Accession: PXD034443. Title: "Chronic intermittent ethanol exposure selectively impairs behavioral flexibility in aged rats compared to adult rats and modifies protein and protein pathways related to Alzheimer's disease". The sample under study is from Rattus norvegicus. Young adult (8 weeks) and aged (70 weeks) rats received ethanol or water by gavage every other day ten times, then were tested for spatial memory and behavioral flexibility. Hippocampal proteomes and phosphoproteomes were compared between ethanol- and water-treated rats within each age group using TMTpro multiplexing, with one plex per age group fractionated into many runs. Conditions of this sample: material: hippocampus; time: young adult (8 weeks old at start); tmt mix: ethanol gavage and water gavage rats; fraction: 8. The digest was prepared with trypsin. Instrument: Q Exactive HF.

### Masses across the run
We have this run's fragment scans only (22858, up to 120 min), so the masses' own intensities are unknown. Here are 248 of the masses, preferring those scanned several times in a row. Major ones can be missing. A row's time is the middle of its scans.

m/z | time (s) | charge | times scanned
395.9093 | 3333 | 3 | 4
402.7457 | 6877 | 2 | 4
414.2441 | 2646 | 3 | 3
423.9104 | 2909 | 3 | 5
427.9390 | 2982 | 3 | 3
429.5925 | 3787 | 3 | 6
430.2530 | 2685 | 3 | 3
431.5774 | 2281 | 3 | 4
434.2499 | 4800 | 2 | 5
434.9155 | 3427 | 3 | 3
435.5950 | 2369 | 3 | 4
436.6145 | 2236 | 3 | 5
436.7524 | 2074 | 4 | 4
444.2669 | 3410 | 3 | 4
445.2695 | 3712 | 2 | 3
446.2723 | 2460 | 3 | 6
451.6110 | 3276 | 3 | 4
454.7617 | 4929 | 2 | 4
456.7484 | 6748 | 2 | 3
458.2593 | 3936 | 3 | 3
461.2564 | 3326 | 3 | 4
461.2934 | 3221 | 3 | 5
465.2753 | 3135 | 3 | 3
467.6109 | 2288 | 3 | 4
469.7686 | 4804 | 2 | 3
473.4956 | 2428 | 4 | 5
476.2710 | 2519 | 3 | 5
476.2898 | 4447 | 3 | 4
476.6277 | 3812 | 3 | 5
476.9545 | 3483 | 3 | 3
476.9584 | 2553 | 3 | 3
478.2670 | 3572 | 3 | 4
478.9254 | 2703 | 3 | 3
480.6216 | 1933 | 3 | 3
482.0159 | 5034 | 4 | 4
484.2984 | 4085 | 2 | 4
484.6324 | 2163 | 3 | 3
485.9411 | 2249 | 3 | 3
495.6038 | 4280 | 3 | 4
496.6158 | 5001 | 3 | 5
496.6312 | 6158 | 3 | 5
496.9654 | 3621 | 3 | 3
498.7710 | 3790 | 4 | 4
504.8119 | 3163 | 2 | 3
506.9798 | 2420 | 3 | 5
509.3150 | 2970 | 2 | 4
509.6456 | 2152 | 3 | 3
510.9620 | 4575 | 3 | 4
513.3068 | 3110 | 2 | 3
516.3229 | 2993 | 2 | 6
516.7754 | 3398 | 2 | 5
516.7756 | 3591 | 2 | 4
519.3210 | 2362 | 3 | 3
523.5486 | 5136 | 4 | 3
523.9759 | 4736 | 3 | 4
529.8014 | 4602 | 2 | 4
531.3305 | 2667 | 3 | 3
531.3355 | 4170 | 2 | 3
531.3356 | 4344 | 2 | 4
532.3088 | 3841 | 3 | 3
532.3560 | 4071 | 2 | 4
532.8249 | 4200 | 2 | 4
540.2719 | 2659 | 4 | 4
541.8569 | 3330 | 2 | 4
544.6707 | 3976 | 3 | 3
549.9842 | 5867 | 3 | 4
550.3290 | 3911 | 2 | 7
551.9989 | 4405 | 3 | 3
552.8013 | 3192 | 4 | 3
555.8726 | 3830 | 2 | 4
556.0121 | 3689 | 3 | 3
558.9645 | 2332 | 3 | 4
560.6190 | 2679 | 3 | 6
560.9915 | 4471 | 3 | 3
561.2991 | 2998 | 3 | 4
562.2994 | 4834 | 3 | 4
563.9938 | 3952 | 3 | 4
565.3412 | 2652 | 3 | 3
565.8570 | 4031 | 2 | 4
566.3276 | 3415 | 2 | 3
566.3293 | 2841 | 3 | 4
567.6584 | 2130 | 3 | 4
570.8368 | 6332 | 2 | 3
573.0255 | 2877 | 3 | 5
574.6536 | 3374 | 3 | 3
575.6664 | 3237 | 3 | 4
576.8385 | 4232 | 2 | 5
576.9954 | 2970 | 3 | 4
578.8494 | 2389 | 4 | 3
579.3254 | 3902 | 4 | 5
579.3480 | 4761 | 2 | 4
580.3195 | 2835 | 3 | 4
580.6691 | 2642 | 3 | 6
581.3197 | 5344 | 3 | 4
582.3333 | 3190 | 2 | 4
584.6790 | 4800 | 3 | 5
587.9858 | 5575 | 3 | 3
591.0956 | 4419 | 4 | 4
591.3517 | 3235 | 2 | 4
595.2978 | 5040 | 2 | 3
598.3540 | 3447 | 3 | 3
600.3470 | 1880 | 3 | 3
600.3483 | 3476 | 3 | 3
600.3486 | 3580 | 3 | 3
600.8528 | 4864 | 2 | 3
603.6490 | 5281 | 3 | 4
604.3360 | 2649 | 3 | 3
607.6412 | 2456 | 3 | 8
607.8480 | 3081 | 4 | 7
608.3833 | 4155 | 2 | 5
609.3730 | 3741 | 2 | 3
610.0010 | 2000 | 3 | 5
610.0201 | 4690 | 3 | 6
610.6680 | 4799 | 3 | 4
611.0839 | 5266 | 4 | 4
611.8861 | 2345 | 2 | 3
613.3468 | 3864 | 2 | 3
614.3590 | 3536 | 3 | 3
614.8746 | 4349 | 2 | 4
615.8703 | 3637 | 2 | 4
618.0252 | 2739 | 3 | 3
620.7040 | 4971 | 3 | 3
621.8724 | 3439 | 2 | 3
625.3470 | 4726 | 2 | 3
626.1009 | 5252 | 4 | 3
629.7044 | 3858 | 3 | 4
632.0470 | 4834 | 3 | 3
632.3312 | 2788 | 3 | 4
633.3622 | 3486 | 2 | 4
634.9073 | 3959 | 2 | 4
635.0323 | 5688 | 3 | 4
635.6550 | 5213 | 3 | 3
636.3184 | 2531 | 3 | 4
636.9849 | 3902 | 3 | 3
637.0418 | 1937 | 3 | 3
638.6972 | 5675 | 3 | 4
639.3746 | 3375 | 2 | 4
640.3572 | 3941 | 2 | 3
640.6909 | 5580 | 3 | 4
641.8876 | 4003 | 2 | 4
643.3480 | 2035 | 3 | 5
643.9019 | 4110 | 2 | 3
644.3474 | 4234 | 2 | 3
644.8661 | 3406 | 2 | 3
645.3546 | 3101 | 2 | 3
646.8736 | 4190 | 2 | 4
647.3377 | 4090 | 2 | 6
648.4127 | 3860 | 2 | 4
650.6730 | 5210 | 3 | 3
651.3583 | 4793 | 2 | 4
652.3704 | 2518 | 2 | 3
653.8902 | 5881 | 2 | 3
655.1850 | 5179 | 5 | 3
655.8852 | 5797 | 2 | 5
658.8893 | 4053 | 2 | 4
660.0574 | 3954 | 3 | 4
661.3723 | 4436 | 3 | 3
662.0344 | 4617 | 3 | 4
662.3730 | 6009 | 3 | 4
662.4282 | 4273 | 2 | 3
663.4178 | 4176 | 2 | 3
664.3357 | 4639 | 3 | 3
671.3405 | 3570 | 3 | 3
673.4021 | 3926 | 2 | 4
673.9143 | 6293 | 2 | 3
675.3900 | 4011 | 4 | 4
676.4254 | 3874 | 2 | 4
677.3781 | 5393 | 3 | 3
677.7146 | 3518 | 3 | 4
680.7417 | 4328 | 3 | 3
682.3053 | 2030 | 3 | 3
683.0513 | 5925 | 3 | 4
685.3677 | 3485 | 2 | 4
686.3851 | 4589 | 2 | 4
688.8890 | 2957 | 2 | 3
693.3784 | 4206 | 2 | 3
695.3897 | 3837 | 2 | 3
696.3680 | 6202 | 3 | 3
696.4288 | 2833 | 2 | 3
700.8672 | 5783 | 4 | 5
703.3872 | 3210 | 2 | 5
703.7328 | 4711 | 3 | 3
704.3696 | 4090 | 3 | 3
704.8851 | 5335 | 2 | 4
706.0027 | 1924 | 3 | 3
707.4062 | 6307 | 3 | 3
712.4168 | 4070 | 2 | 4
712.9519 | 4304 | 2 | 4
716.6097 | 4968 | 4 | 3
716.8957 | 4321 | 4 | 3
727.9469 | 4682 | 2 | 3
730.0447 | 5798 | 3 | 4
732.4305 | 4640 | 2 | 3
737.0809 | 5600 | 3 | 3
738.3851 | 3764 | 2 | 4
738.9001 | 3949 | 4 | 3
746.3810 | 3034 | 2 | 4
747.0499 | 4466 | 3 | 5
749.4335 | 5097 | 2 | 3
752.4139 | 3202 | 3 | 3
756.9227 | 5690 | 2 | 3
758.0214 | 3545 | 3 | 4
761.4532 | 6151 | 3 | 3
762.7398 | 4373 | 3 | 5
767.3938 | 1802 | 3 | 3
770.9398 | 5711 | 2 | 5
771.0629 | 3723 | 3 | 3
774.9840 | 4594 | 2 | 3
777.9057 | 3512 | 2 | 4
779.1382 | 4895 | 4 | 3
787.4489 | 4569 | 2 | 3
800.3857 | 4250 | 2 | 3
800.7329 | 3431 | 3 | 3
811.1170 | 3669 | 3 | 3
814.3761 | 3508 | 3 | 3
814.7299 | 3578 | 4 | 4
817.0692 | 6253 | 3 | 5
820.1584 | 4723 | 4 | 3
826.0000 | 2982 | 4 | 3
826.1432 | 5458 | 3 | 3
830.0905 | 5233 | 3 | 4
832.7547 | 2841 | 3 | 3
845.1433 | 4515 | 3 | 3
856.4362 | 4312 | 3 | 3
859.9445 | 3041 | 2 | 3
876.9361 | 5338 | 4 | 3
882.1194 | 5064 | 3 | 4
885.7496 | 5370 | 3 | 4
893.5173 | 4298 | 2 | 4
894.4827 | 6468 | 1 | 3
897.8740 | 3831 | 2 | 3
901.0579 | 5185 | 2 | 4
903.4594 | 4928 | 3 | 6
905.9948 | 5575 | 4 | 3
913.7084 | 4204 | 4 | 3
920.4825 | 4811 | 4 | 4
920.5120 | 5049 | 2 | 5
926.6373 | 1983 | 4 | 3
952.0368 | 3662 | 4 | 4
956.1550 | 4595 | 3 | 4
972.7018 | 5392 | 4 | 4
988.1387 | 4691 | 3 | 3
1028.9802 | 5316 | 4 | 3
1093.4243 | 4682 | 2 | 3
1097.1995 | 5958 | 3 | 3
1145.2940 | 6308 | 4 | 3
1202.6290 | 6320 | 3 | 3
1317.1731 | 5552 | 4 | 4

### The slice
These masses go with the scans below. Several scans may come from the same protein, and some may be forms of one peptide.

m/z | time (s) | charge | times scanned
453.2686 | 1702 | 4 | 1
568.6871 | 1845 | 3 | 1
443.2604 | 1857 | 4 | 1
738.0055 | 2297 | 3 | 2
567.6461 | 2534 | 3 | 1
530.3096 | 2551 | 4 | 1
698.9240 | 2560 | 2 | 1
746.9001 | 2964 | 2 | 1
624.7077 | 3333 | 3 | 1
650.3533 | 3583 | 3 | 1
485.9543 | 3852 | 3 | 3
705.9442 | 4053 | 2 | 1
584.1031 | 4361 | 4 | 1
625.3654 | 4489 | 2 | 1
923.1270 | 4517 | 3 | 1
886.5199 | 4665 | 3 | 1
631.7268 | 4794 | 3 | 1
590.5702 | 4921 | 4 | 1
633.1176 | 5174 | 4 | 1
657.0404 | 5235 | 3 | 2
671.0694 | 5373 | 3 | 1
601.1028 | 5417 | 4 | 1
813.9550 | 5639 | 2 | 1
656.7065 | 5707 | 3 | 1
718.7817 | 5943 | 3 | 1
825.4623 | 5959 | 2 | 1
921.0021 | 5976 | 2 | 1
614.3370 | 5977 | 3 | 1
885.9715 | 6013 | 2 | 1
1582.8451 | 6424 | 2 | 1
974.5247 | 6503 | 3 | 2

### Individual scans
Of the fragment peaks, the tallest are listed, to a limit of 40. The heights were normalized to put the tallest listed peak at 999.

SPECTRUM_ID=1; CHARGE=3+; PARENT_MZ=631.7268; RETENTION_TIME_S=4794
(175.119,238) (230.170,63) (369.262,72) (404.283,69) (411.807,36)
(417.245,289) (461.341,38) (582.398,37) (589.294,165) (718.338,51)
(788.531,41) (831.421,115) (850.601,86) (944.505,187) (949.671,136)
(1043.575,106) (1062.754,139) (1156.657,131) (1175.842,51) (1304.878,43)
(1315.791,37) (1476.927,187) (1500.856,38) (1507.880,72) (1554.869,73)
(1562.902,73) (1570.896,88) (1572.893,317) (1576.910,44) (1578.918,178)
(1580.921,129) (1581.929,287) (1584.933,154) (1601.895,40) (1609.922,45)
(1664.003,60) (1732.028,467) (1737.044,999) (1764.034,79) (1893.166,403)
Assigned peaks: 175.119 = y1, 369.262 = b1²⁺, 417.245 = y3, 589.294 = y5, 718.338 = y6, 831.421 = y7, 850.601 = b2, 944.505 = y8, 949.671 = b3, 1043.575 = y9, 1062.754 = b4, 1156.657 = y10, 1175.842 = b5, 1304.878 = b6, 1476.927 = b8, 1893.166 = prec
Call: [+304.2071]-K[+304.2071]LVIIEGDLER (very strong, 99%)

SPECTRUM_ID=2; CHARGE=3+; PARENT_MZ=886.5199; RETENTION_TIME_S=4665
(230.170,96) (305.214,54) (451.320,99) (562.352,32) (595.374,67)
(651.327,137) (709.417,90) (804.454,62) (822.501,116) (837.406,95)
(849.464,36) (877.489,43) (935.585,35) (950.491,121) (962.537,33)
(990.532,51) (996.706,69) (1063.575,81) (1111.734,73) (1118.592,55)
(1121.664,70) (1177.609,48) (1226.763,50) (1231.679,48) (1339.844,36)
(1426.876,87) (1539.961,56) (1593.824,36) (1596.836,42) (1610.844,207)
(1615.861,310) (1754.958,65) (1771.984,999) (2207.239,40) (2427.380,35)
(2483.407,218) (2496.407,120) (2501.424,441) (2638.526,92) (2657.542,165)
Assigned peaks: 305.214 = cleaved tag, 451.320 = y1, 562.352 = b2, 804.454 = b4, 962.537 = a5, 990.532 = b5, 996.706 = y3, 1111.734 = y4, 1118.592 = b6, 1226.763 = y5, 1231.679 = b7, 1339.844 = y6, 1426.876 = y7, 1539.961 = y8, 2207.239 = b13, 2657.542 = prec
Call: EK[+304.2071]NQWQLSLDDLK[+304.2071]K[+304.2071] (very strong, 98%)

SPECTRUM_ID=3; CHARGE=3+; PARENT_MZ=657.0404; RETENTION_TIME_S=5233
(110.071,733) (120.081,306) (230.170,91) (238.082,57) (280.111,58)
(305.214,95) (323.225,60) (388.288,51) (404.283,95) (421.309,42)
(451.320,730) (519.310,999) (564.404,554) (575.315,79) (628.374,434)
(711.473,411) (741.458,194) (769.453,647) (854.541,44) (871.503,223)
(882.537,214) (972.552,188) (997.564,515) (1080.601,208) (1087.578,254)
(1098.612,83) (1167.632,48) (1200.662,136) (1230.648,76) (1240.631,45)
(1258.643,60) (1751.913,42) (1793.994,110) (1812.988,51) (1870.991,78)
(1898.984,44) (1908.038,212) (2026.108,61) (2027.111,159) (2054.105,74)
Assigned peaks: 110.071 = immonium H, 120.081 = immonium F, 305.214 = cleaved tag, 404.283 = b1, 451.320 = y1, 519.310 = b2, 564.404 = y2, 628.374 = a3, 711.473 = y3, 741.458 = a4, 769.453 = b4, 854.541 = a5, 871.503 = y4, 882.537 = b5, 972.552 = y5, 997.564 = b6, 1080.601 = b7-H2O, 1087.578 = y6, 1098.612 = b7, 1200.662 = y7, 1230.648 = a8, 1240.631 = b8-H2O, 1258.643 = b8
Call: [+304.2071]-VDHIIDTC[+57.0215]FLK[+304.2071] (very strong, 99%)

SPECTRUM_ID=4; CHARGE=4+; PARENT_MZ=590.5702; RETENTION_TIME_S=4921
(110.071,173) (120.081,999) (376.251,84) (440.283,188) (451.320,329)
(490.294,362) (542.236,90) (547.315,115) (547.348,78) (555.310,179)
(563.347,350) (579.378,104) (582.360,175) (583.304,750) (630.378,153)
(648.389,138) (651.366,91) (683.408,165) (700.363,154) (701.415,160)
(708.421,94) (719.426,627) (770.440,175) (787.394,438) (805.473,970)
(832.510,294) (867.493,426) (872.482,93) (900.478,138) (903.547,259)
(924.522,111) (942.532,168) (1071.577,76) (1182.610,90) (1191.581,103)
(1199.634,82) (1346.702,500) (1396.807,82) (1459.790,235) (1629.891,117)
Assigned peaks: 110.071 = immonium H, 120.081 = immonium F, 451.320 = y1, 542.236 = int. FQEH, 555.310 = a2, 579.378 = y2, 583.304 = b2, 708.421 = y3, 787.394 = b4, 805.473 = y4, 872.482 = a5, 900.478 = b5, 924.522 = y5-H2O, 942.532 = y5, 1071.577 = y6, 1182.610 = y7-NH3, 1199.634 = y7, 1346.702 = y8, 1459.790 = y9, 1629.891 = y11
Call: [+304.2071]-DYFGLIFQEHPEQK[+304.2071] (very strong, 99%)

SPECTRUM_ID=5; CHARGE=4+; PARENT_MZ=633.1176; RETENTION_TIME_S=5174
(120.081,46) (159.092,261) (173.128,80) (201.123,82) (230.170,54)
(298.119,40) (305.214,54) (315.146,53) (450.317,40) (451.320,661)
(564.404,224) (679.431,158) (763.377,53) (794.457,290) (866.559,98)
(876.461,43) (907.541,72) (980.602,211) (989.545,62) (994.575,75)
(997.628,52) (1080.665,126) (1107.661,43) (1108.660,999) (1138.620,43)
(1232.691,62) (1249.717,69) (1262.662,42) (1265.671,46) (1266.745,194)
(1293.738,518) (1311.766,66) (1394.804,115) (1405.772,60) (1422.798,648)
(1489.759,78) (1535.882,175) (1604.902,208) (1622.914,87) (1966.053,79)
Assigned peaks: 159.092 = immonium W, 173.128 = int. LS-CO, 201.123 = int. LS, 305.214 = cleaved tag, 315.146 = int. QW, 451.320 = y1, 564.404 = y2, 679.431 = y3, 794.457 = y4, 866.559 = b2, 907.541 = y5, 980.602 = b3, 994.575 = y6, 1080.665 = a4, 1107.661 = y7, 1108.660 = b4, 1394.804 = a6, 1405.772 = b6-NH3, 1422.798 = b6, 1535.882 = b7, 1604.902 = b8-H2O, 1622.914 = b8, 1966.053 = b11
Call: [+304.2071]-EK[+304.2071]NQWQLSLDDLK[+304.2071] (very strong, 99%)

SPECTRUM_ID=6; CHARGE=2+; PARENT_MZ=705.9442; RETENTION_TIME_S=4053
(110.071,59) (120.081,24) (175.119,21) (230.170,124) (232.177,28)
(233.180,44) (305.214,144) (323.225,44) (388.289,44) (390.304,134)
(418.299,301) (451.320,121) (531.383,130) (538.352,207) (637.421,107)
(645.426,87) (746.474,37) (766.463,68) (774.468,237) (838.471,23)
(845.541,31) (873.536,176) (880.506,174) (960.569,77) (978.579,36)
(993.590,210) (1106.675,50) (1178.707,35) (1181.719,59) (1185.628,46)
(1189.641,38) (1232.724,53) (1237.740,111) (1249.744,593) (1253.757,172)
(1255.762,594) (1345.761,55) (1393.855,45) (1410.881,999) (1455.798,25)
Assigned peaks: nothing assigned
Call: not identified

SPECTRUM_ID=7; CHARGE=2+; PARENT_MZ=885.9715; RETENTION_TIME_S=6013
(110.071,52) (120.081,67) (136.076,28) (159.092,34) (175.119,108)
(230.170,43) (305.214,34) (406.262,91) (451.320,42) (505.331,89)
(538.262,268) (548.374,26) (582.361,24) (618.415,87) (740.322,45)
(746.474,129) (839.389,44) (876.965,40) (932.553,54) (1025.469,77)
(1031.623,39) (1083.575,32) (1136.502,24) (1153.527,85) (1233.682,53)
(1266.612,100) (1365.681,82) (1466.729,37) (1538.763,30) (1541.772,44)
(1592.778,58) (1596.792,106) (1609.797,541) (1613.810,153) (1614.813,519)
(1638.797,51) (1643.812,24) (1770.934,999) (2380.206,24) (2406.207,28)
Assigned peaks: 120.081 = immonium F, 159.092 = immonium W, 175.119 = y1, 305.214 = cleaved tag, 406.262 = b1, 505.331 = b2, 538.262 = y4, 618.415 = b3, 740.322 = y6, 746.474 = b4, 839.389 = y7, 876.965 = prec-H2O²⁺, 932.553 = b5, 1025.469 = y8, 1031.623 = b6, 1136.502 = y9-NH3, 1153.527 = y9, 1233.682 = b8, 1266.612 = y10, 1365.681 = y11, 1770.934 = prec
Call: [+304.2071]-TVIQWVSDFSER (very strong, 99%)

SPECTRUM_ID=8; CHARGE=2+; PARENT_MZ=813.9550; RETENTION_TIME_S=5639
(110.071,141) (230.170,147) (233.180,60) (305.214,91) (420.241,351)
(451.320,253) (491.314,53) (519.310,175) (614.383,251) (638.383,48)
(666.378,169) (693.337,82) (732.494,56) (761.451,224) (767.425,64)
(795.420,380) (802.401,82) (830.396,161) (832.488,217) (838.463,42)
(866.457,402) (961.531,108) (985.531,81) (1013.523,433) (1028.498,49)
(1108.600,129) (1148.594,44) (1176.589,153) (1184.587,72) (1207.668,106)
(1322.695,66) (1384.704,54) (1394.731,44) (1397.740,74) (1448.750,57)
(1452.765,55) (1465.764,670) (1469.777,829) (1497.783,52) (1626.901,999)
Assigned peaks: 305.214 = cleaved tag, 420.241 = b1, 451.320 = y1, 491.314 = a2, 519.310 = b2, 614.383 = y2, 638.383 = a3, 666.378 = b3, 761.451 = y3, 767.425 = a4, 795.420 = b4, 832.488 = y4, 838.463 = a5, 866.457 = b5, 961.531 = y5, 985.531 = a6, 1013.523 = b6, 1108.600 = y6, 1148.594 = a7, 1176.589 = b7, 1207.668 = y7, 1626.901 = prec
Call: [+304.2071]-DVFEAFYK[+304.2071] (very strong, 99%)

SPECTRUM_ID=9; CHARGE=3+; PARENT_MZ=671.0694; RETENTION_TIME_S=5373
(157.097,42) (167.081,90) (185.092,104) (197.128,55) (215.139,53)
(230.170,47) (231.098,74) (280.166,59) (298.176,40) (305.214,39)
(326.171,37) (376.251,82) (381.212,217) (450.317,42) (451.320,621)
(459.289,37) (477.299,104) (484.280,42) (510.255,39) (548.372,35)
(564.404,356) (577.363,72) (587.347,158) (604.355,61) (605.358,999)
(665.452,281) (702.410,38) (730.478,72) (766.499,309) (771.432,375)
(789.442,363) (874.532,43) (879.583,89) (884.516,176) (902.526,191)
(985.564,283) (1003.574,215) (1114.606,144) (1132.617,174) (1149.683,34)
Assigned peaks: 157.097 = int. PS-CO, 167.081 = int. PS-H2O, 185.092 = int. PS, 197.128 = int. LT-H2O, 215.139 = int. LT, 231.098 = int. TE, 280.166 = int. PSL-H2O, 298.176 = int. PSL, 305.214 = cleaved tag, 376.251 = b1, 451.320 = y1, 459.289 = b2-H2O, 477.299 = b2, 564.404 = y2, 577.363 = a3, 587.347 = b3-H2O, 605.358 = b3, 665.452 = y3, 702.410 = b4, 766.499 = y4, 771.432 = b5-H2O, 789.442 = b5, 874.532 = a6, 879.583 = y5, 884.516 = b6-H2O, 902.526 = b6, 985.564 = b7-H2O, 1003.574 = b7, 1114.606 = b8-H2O, 1132.617 = b8
Call: [+304.2071]-ATQPSLTELTTLK[+304.2071] (very strong, 99%)

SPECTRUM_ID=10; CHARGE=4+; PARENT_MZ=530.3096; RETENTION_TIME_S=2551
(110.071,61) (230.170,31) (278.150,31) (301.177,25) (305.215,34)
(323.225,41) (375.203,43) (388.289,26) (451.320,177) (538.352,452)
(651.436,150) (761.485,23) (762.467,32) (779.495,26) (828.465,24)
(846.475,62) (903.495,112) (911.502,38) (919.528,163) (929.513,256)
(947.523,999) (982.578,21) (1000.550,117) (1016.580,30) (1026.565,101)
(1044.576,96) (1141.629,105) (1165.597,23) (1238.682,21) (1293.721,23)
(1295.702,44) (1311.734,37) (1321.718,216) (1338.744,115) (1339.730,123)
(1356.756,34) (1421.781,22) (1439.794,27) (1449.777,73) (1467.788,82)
Assigned peaks: 305.215 = cleaved tag, 451.320 = y1, 538.352 = y2, 651.436 = y3, 761.485 = y4-H2O, 762.467 = y4-NH3, 779.495 = y4, 828.465 = b5-H2O, 846.475 = b5, 919.528 = a6, 929.513 = b6-H2O, 947.523 = b6, 1016.580 = a7, 1026.565 = b7-H2O, 1044.576 = b7, 1141.629 = b8, 1238.682 = b9, 1311.734 = a10, 1321.718 = b10-H2O, 1339.730 = b10, 1439.794 = a11, 1449.777 = b11-H2O, 1467.788 = b11
Call: [+304.2071]-RPSNSTPPPTQLSK[+304.2071] (very strong, 99%)

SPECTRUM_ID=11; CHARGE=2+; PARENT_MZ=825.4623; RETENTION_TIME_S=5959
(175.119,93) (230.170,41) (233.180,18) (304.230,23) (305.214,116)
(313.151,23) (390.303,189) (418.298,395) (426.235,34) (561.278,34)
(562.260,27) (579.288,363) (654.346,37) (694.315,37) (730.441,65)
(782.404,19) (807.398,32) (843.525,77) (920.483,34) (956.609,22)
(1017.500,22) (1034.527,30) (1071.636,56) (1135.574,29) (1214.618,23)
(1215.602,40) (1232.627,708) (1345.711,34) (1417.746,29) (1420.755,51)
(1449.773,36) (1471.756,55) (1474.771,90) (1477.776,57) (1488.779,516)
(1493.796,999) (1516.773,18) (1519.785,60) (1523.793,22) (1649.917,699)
Assigned peaks: 175.119 = y1, 305.214 = cleaved tag, 313.151 = int. PTN, 390.303 = a1, 418.298 = b1, 426.235 = int. PTNL, 561.278 = y4-H2O, 562.260 = y4-NH3, 579.288 = y4, 654.346 = int. PTNLLD, 694.315 = y5, 730.441 = b4, 807.398 = y6, 843.525 = b5, 920.483 = y7, 956.609 = b6, 1017.500 = y8-NH3, 1034.527 = y8, 1071.636 = b7, 1135.574 = y9, 1214.618 = y10-H2O, 1215.602 = y10-NH3, 1232.627 = y10, 1649.917 = prec
Call: [+304.2071]-LPTNLLDQFER (very strong, 99%)

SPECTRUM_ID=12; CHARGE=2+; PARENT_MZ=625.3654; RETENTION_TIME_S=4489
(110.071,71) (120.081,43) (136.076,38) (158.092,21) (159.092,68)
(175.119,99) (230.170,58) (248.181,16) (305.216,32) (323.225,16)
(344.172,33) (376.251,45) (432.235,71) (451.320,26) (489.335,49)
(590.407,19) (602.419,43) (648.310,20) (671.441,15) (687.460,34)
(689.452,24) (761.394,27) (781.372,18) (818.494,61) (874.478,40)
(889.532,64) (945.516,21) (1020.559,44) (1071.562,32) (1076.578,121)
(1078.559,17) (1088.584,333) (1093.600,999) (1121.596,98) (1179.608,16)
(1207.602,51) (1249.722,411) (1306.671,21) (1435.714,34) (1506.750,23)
Assigned peaks: 158.092 = y1-NH3, 159.092 = immonium W, 175.119 = y1, 305.216 = cleaved tag, 344.172 = y2-NH3, 376.251 = b1, 432.235 = y3, 489.335 = b2, 602.419 = b3, 648.310 = y5, 671.441 = b4-H2O, 689.452 = b4, 761.394 = y6, 818.494 = b5, 874.478 = y7, 889.532 = b6, 1249.722 = prec
Call: [+304.2071]-AIISEAWR (very strong, 99%)

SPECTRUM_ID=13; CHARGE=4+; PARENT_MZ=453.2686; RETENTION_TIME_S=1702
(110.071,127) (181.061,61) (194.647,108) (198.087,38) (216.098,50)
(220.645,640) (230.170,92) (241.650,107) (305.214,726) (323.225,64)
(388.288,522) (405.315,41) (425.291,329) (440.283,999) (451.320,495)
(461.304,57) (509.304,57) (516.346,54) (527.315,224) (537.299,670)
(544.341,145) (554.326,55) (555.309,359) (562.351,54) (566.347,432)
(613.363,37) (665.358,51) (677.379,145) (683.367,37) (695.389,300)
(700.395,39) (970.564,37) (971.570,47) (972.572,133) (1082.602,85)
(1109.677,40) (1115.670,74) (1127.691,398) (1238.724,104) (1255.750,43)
Assigned peaks: 198.087 = int. SQ-H2O, 216.098 = int. SQ, 305.214 = cleaved tag, 440.283 = a1, 451.320 = y1, 527.315 = a2, 537.299 = b2-H2O, 544.341 = int. K[+304.2071]E-H2O, 555.309 = b2, 562.351 = int. K[+304.2071]E, 566.347 = y2, 665.358 = b3-H2O, 677.379 = y3-H2O, 683.367 = b3, 695.389 = y3, 1109.677 = y4-H2O, 1115.670 = b4, 1127.691 = y4, 1238.724 = y5-NH3, 1255.750 = y5
Call: [+304.2071]-YSQK[+304.2071]EDK[+304.2071] (very strong, 99%)

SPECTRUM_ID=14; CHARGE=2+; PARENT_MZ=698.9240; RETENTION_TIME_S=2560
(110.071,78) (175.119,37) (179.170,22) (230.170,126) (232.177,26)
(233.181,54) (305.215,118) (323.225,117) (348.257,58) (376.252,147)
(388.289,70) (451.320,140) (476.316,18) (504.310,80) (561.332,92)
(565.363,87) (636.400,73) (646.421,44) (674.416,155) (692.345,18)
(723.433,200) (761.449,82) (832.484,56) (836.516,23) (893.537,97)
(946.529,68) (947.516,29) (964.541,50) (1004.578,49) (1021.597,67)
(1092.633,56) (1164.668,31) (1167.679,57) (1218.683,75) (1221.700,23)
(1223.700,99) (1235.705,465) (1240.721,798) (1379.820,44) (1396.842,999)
Assigned peaks: 305.215 = cleaved tag, 348.257 = a1, 376.252 = b1, 451.320 = y1, 476.316 = a2, 504.310 = b2, 561.332 = b3, 565.363 = y2, 636.400 = y3, 646.421 = a4, 674.416 = b4, 723.433 = y4, 761.449 = b5, 832.484 = b6, 836.516 = y5, 893.537 = y6, 946.529 = b7, 1004.578 = y7-NH3, 1021.597 = y7, 1396.842 = prec
Call: [+304.2071]-AQGISANK[+304.2071] (very strong, 99%)

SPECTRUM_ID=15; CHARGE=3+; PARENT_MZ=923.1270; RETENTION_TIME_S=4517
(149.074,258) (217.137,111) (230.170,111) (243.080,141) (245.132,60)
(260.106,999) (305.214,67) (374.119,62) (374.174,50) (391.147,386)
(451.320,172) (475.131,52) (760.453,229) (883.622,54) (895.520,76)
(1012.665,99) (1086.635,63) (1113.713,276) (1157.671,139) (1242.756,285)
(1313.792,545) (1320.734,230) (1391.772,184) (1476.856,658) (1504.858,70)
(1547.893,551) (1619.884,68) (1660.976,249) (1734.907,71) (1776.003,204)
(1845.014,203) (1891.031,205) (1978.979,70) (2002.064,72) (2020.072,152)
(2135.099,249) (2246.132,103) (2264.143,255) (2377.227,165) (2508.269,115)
Assigned peaks: 217.137 = int. ML-CO, 243.080 = b2-NH3, 245.132 = int. ML, 260.106 = b2, 305.214 = cleaved tag, 374.119 = b3-NH3, 374.174 = int. MLE, 391.147 = b3, 451.320 = y1, 475.131 = int. DEDD, 883.622 = y2, 1012.665 = y3, 1113.713 = y4, 1242.756 = y5, 1313.792 = y6, 1476.856 = y7, 1547.893 = y8, 1660.976 = y9, 1776.003 = y10, 1891.031 = y11, 2002.064 = y12-H2O, 2020.072 = y12, 2135.099 = y13, 2246.132 = y14-H2O, 2264.143 = y14, 2377.227 = y15, 2508.269 = y16
Call: MQMLEDEDDLAYAETEK[+304.2071]K[+304.2071] (very strong, 99%)

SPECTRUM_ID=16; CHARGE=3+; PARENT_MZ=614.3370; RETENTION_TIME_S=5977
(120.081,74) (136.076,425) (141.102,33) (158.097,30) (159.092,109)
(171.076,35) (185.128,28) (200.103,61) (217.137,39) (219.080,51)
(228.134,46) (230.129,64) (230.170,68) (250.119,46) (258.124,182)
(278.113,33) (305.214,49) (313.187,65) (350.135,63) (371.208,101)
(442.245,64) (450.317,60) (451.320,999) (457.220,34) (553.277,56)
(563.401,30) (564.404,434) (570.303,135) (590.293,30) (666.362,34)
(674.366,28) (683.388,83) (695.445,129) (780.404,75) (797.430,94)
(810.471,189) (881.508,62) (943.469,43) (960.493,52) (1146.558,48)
Assigned peaks: 136.076 = immonium Y, 159.092 = immonium W, 185.128 = int. AI, 200.103 = int. AQ, 228.134 = int. LN, 230.129 = a2, 250.119 = int. NY-CO, 258.124 = b2, 278.113 = int. NY, 305.214 = cleaved tag, 313.187 = int. IAQ, 350.135 = int. YAD, 371.208 = b3, 442.245 = b4, 451.320 = y1, 553.277 = b5-NH3, 564.404 = y2, 570.303 = b5, 666.362 = b6-NH3, 683.388 = b6, 695.445 = y3, 780.404 = b7-NH3, 797.430 = b7, 810.471 = y4, 881.508 = y5, 943.469 = b8-NH3, 960.493 = b8, 1146.558 = b10
Call: WAIAQLNYADMLK[+304.2071] (very strong, 99%)

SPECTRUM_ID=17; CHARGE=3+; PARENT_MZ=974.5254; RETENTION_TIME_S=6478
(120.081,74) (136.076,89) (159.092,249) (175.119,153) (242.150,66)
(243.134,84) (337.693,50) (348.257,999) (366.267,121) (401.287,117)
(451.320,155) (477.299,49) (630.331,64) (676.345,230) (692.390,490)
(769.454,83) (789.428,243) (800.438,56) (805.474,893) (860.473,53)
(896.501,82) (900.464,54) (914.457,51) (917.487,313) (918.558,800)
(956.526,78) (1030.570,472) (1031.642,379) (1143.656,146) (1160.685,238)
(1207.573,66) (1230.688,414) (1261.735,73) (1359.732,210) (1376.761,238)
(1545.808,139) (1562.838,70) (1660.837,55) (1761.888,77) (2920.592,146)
Assigned peaks: 159.092 = immonium W, 175.119 = y1, 242.150 = int. QL, 243.134 = int. LE, 348.257 = a1, 401.287 = y3, 477.299 = b2, 676.345 = y5, 692.390 = b4, 789.428 = y6, 805.474 = b5, 900.464 = y7-NH3, 917.487 = y7, 918.558 = b6, 1030.570 = y8, 1031.642 = b7, 1143.656 = y9, 1160.685 = b8, 1230.688 = y10, 1261.735 = b9, 1359.732 = y11, 1376.761 = b10, 1545.808 = y12, 1562.838 = b11, 1660.837 = y13, 1761.888 = y14
Call: [+304.2071]-ATSQLLLETDWESILQIC[+57.0215]DLIR (very strong, 99%)

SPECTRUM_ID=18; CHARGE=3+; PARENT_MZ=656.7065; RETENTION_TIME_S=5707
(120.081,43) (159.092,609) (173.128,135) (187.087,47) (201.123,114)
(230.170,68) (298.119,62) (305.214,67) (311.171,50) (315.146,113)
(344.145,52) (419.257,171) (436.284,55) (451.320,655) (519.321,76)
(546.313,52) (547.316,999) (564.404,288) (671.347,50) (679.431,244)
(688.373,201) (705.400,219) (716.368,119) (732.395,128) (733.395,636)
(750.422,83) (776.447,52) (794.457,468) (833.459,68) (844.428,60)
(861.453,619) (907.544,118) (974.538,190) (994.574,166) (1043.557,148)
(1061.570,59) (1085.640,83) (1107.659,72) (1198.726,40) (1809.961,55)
Against scan 5, the neutral mass is about 561.34 Da lighter. Recurring here: that scan's y1, y2, y3, y4, y5, y6 and y7. Shifted by that mass: that scan's b3 to 419.257 (b1 here), b4 to 547.316 (b2 here), b6 to 861.453 (b4 here), b7 to 974.538 (b5 here), b8 to 1061.570 (b6 here).
Assigned peaks: 159.092 = immonium W, 173.128 = int. LS-CO, 201.123 = int. LS, 305.214 = cleaved tag, 315.146 = int. QW, 344.145 = int. LDD, 419.257 = b1, 451.320 = y1, 519.321 = a2, 547.316 = b2, 564.404 = y2, 679.431 = y3, 705.400 = a3, 716.368 = b3-NH3, 733.395 = b3, 776.447 = y4-H2O, 794.457 = y4, 833.459 = a4, 844.428 = b4-NH3, 861.453 = b4, 907.544 = y5, 974.538 = b5, 994.574 = y6, 1043.557 = b6-H2O, 1061.570 = b6, 1107.659 = y7
Call: [+304.2071]-NQWQLSLDDLK[+304.2071] (very strong, 99%)

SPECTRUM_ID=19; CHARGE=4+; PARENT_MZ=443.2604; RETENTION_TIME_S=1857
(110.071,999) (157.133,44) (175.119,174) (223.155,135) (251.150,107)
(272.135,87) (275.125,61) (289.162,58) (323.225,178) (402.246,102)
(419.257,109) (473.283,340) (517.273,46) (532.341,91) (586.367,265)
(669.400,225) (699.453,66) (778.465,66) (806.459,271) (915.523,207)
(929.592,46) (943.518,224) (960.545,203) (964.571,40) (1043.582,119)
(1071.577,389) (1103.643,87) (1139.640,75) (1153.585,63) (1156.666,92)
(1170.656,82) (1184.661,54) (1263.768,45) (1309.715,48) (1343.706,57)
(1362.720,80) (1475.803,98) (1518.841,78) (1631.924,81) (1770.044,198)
Assigned peaks: 110.071 = immonium H, 175.119 = y1, 223.155 = int. IH-CO, 251.150 = int. IH, 272.135 = y2-NH3, 275.125 = int. HH, 289.162 = y2, 402.246 = y3, 419.257 = b1, 473.283 = y4, 532.341 = b2, 586.367 = y5, 669.400 = b3, 699.453 = y6, 778.465 = a4, 806.459 = b4, 915.523 = a5, 943.518 = b5, 964.571 = y8, 1043.582 = a6, 1071.577 = b6, 1156.666 = a7, 1184.661 = b7
Call: [+304.2071]-NIHHHQILAINR (very strong, 99%)

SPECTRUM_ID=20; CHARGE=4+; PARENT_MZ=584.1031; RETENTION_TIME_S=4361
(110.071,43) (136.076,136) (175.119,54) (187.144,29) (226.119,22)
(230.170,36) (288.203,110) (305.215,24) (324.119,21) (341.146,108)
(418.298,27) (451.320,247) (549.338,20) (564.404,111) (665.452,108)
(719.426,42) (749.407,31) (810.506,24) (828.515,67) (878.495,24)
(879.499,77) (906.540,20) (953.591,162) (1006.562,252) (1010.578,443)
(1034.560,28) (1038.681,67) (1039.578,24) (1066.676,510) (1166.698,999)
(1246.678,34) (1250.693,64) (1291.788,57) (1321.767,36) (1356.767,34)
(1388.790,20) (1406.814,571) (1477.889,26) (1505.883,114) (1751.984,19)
Assigned peaks: 136.076 = immonium Y, 226.119 = int. PQ, 305.215 = cleaved tag, 341.146 = int. PQD, 451.320 = y1, 564.404 = y2, 665.452 = y3, 810.506 = y4-H2O, 828.515 = y4, 953.591 = b3, 1038.681 = a4, 1066.676 = b4, 1250.693 = y8-NH3, 1291.788 = b6, 1406.814 = b7, 1477.889 = a8, 1505.883 = b8, 1751.984 = b10-H2O
Call: [+304.2071]-K[+304.2071]SELPQDVYTIK[+304.2071] (very strong, 99%)

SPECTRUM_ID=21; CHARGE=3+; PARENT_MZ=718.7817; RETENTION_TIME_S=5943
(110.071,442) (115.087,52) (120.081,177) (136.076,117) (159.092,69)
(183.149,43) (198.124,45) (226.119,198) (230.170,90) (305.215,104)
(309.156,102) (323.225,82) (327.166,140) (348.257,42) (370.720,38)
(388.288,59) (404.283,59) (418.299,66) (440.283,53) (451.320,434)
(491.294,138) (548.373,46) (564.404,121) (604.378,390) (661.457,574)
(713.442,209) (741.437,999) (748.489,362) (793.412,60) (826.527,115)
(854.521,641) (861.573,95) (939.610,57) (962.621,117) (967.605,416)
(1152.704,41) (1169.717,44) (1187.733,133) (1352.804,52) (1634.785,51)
Assigned peaks: 110.071 = immonium H, 159.092 = immonium W, 198.124 = int. PQ-CO, 226.119 = int. PQ, 305.215 = cleaved tag, 309.156 = int. PQT-H2O, 327.166 = int. PQT, 451.320 = y1, 491.294 = b1, 564.404 = y2, 604.378 = b2, 661.457 = y3, 713.442 = a3, 741.437 = b3, 748.489 = y4, 826.527 = a4, 854.521 = b4, 861.573 = y5, 939.610 = a5, 962.621 = y6, 967.605 = b5, 1169.717 = y8-H2O, 1187.733 = y8
Call: [+304.2071]-WLHLIPQTLSPLK[+304.2071] (very strong, 99%)

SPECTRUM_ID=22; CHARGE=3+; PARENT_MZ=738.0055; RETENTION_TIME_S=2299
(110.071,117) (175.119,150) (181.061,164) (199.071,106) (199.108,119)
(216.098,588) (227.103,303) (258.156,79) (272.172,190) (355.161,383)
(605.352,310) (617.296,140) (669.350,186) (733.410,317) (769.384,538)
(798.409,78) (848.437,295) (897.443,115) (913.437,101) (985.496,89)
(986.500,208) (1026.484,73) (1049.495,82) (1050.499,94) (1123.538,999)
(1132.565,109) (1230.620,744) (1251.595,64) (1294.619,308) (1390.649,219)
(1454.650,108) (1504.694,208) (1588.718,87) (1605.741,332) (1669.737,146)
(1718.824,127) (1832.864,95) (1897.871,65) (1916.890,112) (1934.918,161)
Assigned peaks: 110.071 = immonium H, 175.119 = y1, 199.071 = b2-NH3, 216.098 = b2, 258.156 = y2-CH4SO, 605.352 = y5-CH4SO, 669.350 = y5, 733.410 = y6-CH4SO, 848.437 = y7-CH4SO, 985.496 = y8-CH4SO, 1049.495 = y8, 1050.499 = y8 13C, 1132.565 = y9-CH4SO
Call: SQTNLTNC[+57.0215]PFHDQPHLM[+15.9949]R (weak, 55%)

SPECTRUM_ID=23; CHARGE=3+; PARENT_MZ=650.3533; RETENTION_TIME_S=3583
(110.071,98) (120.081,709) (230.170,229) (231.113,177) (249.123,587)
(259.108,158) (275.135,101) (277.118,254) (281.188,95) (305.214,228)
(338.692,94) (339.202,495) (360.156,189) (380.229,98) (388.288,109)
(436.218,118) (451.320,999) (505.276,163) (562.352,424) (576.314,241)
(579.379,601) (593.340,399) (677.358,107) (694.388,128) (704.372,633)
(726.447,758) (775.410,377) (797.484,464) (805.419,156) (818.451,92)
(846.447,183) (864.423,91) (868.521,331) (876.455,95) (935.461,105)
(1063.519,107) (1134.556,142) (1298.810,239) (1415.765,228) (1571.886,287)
Assigned peaks: 120.081 = immonium F, 231.113 = int. FT-H2O, 249.123 = int. FT, 305.214 = cleaved tag, 451.320 = y1, 562.352 = y2-NH3, 579.379 = y2, 726.447 = y3, 797.484 = y4, 864.423 = b5-H2O, 868.521 = y5, 935.461 = b6-H2O, 1063.519 = b7-H2O, 1134.556 = b8-H2O
Call: [+304.2071]-EFTPCAQAAFQK[+304.2071] (strong, 90%)

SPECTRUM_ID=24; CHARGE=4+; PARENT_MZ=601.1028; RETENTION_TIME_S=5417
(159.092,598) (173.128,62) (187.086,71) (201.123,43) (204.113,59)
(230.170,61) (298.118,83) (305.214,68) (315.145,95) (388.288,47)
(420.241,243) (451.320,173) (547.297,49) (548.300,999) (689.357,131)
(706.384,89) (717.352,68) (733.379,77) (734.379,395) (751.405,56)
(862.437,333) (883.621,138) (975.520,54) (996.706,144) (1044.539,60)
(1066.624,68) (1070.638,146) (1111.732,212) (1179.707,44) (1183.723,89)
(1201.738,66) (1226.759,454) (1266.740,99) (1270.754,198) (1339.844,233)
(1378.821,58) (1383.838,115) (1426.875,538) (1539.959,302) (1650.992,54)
Compared with scan 2, this peptide measures about 256.16 Da lighter. Shared peaks include scan 2's y1, y3, y4, y5, y6, y7 and y8. Shifted by that mass: that scan's b4 to 548.300 (b2 here), b5 to 734.379 (b3 here), b6 to 862.437 (b4 here), b7 to 975.520 (b5 here).
Assigned peaks: 159.092 = immonium W, 173.128 = int. LS-CO, 201.123 = int. LS, 305.214 = cleaved tag, 315.145 = int. QW, 420.241 = b1, 451.320 = y1, 548.300 = b2, 706.384 = a3, 717.352 = b3-NH3, 734.379 = b3, 862.437 = b4, 883.621 = y2, 975.520 = b5, 996.706 = y3, 1044.539 = b6-H2O, 1111.732 = y4, 1226.759 = y5, 1339.844 = y6, 1426.875 = y7, 1539.959 = y8, 1650.992 = y9-NH3
Call: [+304.2071]-N[+0.9840]QWQLSLDDLK[+304.2071]K[+304.2071] (very strong, 98%)

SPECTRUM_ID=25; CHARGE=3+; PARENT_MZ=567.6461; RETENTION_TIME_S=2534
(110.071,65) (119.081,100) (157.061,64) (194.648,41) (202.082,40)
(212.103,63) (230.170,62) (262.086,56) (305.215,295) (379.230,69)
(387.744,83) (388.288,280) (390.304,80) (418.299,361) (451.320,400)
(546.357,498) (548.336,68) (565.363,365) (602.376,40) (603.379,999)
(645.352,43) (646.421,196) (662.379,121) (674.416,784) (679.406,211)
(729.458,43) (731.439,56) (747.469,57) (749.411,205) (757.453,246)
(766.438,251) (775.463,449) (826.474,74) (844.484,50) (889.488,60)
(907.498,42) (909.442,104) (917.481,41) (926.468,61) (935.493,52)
Assigned peaks: 202.082 = int. SN, 262.086 = int. TC[+57.0215], 305.215 = cleaved tag, 390.304 = a1, 418.299 = b1, 451.320 = y1, 546.357 = b2, 548.336 = y2-NH3, 565.363 = y2, 603.379 = b3, 646.421 = a4, 662.379 = y3-NH3, 674.416 = b4, 679.406 = y3, 747.469 = a5, 749.411 = y4-NH3, 757.453 = b5-H2O, 766.438 = y4, 775.463 = b5, 907.498 = a6, 909.442 = y5-NH3, 917.481 = b6-H2O, 926.468 = y5, 935.493 = b6
Call: [+304.2071]-LQGATC[+57.0215]SNNK[+304.2071] (very strong, 99%)

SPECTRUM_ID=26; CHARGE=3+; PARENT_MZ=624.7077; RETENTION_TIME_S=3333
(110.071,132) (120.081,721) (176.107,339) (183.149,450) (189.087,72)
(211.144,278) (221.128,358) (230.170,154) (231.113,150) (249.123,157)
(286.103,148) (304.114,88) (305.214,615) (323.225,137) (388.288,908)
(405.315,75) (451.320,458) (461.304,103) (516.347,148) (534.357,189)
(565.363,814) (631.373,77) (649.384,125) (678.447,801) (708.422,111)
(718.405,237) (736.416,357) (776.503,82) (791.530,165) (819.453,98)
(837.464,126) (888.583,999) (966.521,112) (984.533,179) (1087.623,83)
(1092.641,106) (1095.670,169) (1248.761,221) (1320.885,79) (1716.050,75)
Assigned peaks: 120.081 = immonium F, 183.149 = int. PI-CO, 189.087 = int. TS, 211.144 = int. PI, 221.128 = a2, 231.113 = b2-H2O, 249.123 = b2, 286.103 = int. TSD-H2O, 304.114 = int. TSD, 305.214 = cleaved tag, 451.320 = y1, 516.347 = int. TK[+304.2071]-H2O, 534.357 = int. TK[+304.2071], 565.363 = y2, 631.373 = int. DTK[+304.2071]-H2O, 649.384 = int. DTK[+304.2071], 678.447 = y3, 736.416 = int. SDTK[+304.2071], 791.530 = y4, 888.583 = y5, 966.521 = b6-H2O, 984.533 = b6, 1320.885 = y6
Call: FTSDTK[+304.2071]PIINK[+304.2071] (very strong, 99%)

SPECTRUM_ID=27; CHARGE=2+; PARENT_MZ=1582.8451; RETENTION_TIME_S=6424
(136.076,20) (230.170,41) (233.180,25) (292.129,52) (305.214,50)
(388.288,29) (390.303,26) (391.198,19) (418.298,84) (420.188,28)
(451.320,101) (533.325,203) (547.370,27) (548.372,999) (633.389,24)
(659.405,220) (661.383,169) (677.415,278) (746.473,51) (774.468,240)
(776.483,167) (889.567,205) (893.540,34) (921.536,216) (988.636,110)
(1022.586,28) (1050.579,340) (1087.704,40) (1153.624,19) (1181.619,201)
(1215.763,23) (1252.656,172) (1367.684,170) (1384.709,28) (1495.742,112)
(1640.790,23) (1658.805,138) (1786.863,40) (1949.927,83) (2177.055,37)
Assigned peaks: 136.076 = immonium Y, 292.129 = int. QY, 305.214 = cleaved tag, 390.303 = a1, 391.198 = int. YQV, 418.298 = b1, 420.188 = int. QYQ, 451.320 = y1, 533.325 = b2, 548.372 = y2, 633.389 = a3, 659.405 = y3-H2O, 661.383 = b3, 677.415 = y3, 746.473 = a4, 774.468 = b4, 776.483 = y4, 889.567 = y5, 893.540 = a5, 921.536 = b5, 988.636 = y6, 1022.586 = a6, 1050.579 = b6, 1087.704 = y7, 1153.624 = a7, 1181.619 = b7, 1215.763 = y8, 1252.656 = b8, 1367.684 = b9, 1495.742 = b10, 1640.790 = b11-H2O, 1658.805 = b11, 1786.863 = b12, 1949.927 = b13, 2177.055 = b15
Call: [+304.2071]-LDQLFEMADQYQYQVVLVEPK[+304.2071] (very strong, 99%)

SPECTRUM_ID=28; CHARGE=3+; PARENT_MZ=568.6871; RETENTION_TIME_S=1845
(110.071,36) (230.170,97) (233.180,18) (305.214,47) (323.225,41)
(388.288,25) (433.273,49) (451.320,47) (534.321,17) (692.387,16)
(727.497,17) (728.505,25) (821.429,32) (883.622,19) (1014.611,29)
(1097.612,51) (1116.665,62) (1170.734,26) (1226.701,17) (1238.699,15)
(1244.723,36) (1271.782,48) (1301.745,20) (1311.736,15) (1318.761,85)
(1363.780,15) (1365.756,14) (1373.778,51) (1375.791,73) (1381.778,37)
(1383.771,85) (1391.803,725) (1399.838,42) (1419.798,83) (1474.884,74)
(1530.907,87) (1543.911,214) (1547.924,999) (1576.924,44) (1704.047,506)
Assigned peaks: 305.214 = cleaved tag, 433.273 = b1, 451.320 = y1, 534.321 = b2, 692.387 = b4, 821.429 = b5, 883.622 = y2, 1170.734 = y5, 1271.782 = y6, 1704.047 = prec
Call: [+304.2071]-QTSAEK[+304.2071]K[+304.2071] (strong, 90%)

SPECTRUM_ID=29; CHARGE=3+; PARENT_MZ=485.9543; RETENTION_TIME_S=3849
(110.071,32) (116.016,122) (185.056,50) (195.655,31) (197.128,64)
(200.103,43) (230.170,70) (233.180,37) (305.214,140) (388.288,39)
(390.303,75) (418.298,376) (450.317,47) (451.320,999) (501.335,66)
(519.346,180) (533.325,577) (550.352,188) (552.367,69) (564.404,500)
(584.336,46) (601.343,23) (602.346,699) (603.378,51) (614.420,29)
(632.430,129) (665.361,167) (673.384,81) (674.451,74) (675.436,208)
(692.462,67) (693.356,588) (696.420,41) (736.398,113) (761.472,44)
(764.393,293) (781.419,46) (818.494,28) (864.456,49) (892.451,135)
Assigned peaks: 200.103 = int. AQ, 305.214 = cleaved tag, 390.303 = a1, 418.298 = b1, 451.320 = y1, 533.325 = b2, 564.404 = y2, 665.361 = a3, 674.451 = y3-H2O, 675.436 = y3-NH3, 692.462 = y3, 693.356 = b3, 736.398 = a4, 764.393 = b4, 864.456 = a5, 892.451 = b5
Call: [+304.2071]-LDC[+57.0215]AQLK[+304.2071] (very strong, 99%)

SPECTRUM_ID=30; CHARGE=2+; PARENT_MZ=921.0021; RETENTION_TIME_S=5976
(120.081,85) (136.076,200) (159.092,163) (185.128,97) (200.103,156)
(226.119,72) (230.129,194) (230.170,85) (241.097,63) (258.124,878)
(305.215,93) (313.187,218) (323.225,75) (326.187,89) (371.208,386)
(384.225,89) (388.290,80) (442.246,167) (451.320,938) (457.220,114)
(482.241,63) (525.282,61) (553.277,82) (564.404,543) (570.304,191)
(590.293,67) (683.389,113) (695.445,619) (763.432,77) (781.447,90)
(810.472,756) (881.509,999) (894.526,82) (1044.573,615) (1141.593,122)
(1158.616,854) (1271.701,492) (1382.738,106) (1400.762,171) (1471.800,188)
The same neutral mass as scan 16, at another charge and at about the same time. Recurring here: scan 16's b4, b5, b6, y1, y2, y3, y4 and y5.
Assigned peaks: 136.076 = immonium Y, 159.092 = immonium W, 185.128 = int. AI, 200.103 = int. AQ, 230.129 = a2, 258.124 = b2, 305.215 = cleaved tag, 313.187 = int. IAQ, 371.208 = b3, 384.225 = int. AIAQ, 442.246 = b4, 451.320 = y1, 553.277 = b5-NH3, 564.404 = y2, 570.304 = b5, 683.389 = b6, 695.445 = y3, 810.472 = y4, 881.509 = y5, 1044.573 = y6, 1141.593 = y7-NH3, 1158.616 = y7, 1271.701 = y8, 1382.738 = y9-NH3
Call: WAIAQLNYADMLK[+304.2071] (very strong, 99%)

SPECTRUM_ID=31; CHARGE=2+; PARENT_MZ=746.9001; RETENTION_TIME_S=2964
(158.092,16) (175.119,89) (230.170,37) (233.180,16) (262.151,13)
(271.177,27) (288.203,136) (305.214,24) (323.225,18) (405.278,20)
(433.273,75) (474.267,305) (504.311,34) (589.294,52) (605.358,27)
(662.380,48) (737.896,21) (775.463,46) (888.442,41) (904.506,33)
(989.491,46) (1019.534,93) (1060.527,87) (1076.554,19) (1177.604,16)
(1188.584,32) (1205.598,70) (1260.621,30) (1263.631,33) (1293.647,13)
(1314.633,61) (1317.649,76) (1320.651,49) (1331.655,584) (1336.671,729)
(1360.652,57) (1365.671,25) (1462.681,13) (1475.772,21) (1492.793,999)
Assigned peaks: 158.092 = y1-NH3, 175.119 = y1, 271.177 = y2-NH3, 288.203 = y2, 305.214 = cleaved tag, 405.278 = a1, 433.273 = b1, 474.267 = y4, 504.311 = b2, 589.294 = y5, 605.358 = b3, 662.380 = b4, 737.896 = prec-H2O²⁺, 775.463 = b5, 888.442 = y8, 904.506 = b6, 989.491 = y9, 1019.534 = b7, 1060.527 = y10, 1076.554 = b8, 1177.604 = a9, 1205.598 = b9, 1492.793 = prec
Call: [+304.2071]-QATGIEDGELR (very strong, 99%)

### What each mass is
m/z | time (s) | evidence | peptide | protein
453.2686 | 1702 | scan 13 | [+304.2071]-YSQK[+304.2071]EDK[+304.2071] | Tpm3 (or a close relative)
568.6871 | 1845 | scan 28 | [+304.2071]-QTSAEK[+304.2071]K[+304.2071] | Dync1h1
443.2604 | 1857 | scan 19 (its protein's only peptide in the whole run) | [+304.2071]-NIHHHQILAINR | Srbd1 (rests on one peptide)
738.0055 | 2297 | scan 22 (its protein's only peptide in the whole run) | SQTNLTNC[+57.0215]PFHDQPHLM[+15.9949]R (uncertain) | Cst3, if the peptide is right (rests on one peptide)
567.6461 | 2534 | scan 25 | [+304.2071]-LQGATC[+57.0215]SNNK[+304.2071] | Dync1h1
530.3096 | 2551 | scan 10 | [+304.2071]-RPSNSTPPPTQLSK[+304.2071] | Ppp2r5d
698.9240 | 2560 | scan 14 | [+304.2071]-AQGISANK[+304.2071] | Nup93
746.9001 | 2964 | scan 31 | [+304.2071]-QATGIEDGELR | Cul4b
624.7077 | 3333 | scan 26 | FTSDTK[+304.2071]PIINK[+304.2071] | Nup93
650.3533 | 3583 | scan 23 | [+304.2071]-EFTPCAQAAFQK[+304.2071] | Hbb (or a close relative)
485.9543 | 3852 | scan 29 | [+304.2071]-LDC[+57.0215]AQLK[+304.2071] | Cnp
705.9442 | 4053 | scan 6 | unknown | -
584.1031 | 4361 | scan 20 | [+304.2071]-K[+304.2071]SELPQDVYTIK[+304.2071] | Ppp2r5d
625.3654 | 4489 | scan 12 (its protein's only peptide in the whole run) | [+304.2071]-AIISEAWR | Cryl1 (rests on one peptide)
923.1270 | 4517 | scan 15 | MQMLEDEDDLAYAETEK[+304.2071]K[+304.2071] | Dync1h1
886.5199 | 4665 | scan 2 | EK[+304.2071]NQWQLSLDDLK[+304.2071]K[+304.2071] | Cnp
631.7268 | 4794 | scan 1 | [+304.2071]-K[+304.2071]LVIIEGDLER | Tpm3
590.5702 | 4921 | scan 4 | [+304.2071]-DYFGLIFQEHPEQK[+304.2071] | Epb41l2
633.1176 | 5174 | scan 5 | [+304.2071]-EK[+304.2071]NQWQLSLDDLK[+304.2071] | Cnp
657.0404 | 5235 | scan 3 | [+304.2071]-VDHIIDTC[+57.0215]FLK[+304.2071] | Cul4b
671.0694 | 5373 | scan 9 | [+304.2071]-ATQPSLTELTTLK[+304.2071] | Dlgap1
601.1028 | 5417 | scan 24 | [+304.2071]-N[+0.9840]QWQLSLDDLK[+304.2071]K[+304.2071] | Cnp
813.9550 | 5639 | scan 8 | [+304.2071]-DVFEAFYK[+304.2071] | Cul4b
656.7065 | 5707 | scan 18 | [+304.2071]-NQWQLSLDDLK[+304.2071] | Cnp
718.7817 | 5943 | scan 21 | [+304.2071]-WLHLIPQTLSPLK[+304.2071] | Dync1h1
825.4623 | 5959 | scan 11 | [+304.2071]-LPTNLLDQFER | Dlgap1
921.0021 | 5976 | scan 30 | WAIAQLNYADMLK[+304.2071] | Dync1h1
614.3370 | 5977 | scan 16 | WAIAQLNYADMLK[+304.2071] | Dync1h1
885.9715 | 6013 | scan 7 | [+304.2071]-TVIQWVSDFSER | Dync1h1
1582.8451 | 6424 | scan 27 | [+304.2071]-LDQLFEMADQYQYQVVLVEPK[+304.2071] | Cnp
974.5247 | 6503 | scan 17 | [+304.2071]-ATSQLLLETDWESILQIC[+57.0215]DLIR | Hgs

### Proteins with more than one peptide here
- Scans 1 and 13: 2 peptides of Tropomyosin alpha-3 chain (Tpm3, Q63610). These scans cover residues 132-142 and 178-184 of its 248 residues. 1 of the peptides could also come from a close relative.
- Scans 2, 5, 18, 24, 27 and 29: 6 peptides of 2',3'-cyclic-nucleotide 3'-phosphodiesterase (Cnp, P13233). These scans cover residues 130-150 and 155-175 of its 420 residues.
- Scans 3, 8 and 31: 3 peptides of Cullin-4B (Cul4b, A6JMK5). These scans cover residues 584-594, 659-666 and 827-837 of its 971 residues.
- Scans 7, 15, 16, 21, 25, 28 and 30: 6 peptides of Cytoplasmic dynein 1 heavy chain 1 (Dync1h1, P38650). These scans cover residues 3393-3405, 4344-4361, 4385-4397, 4472-4483, 4563-4572 and 4593-4599 of its 4644 residues.
- Scans 9 and 11: 2 peptides of Disks large-associated protein 1 (Dlgap1, P97836). These scans cover residues 99-109 and 385-397 of its 992 residues.
- Scans 10 and 20: 2 peptides of Serine/threonine-protein phosphatase 2A 56 kDa regulatory subunit (Ppp2r5d, A0A8I6A6K6). These scans cover residues 127-140 and 641-652 of its 671 residues.
- Scans 14 and 26: 2 peptides of Nuclear pore complex protein Nup93 (Nup93, Q66HC5). These scans cover residues 601-611 and 676-683 of its 819 residues.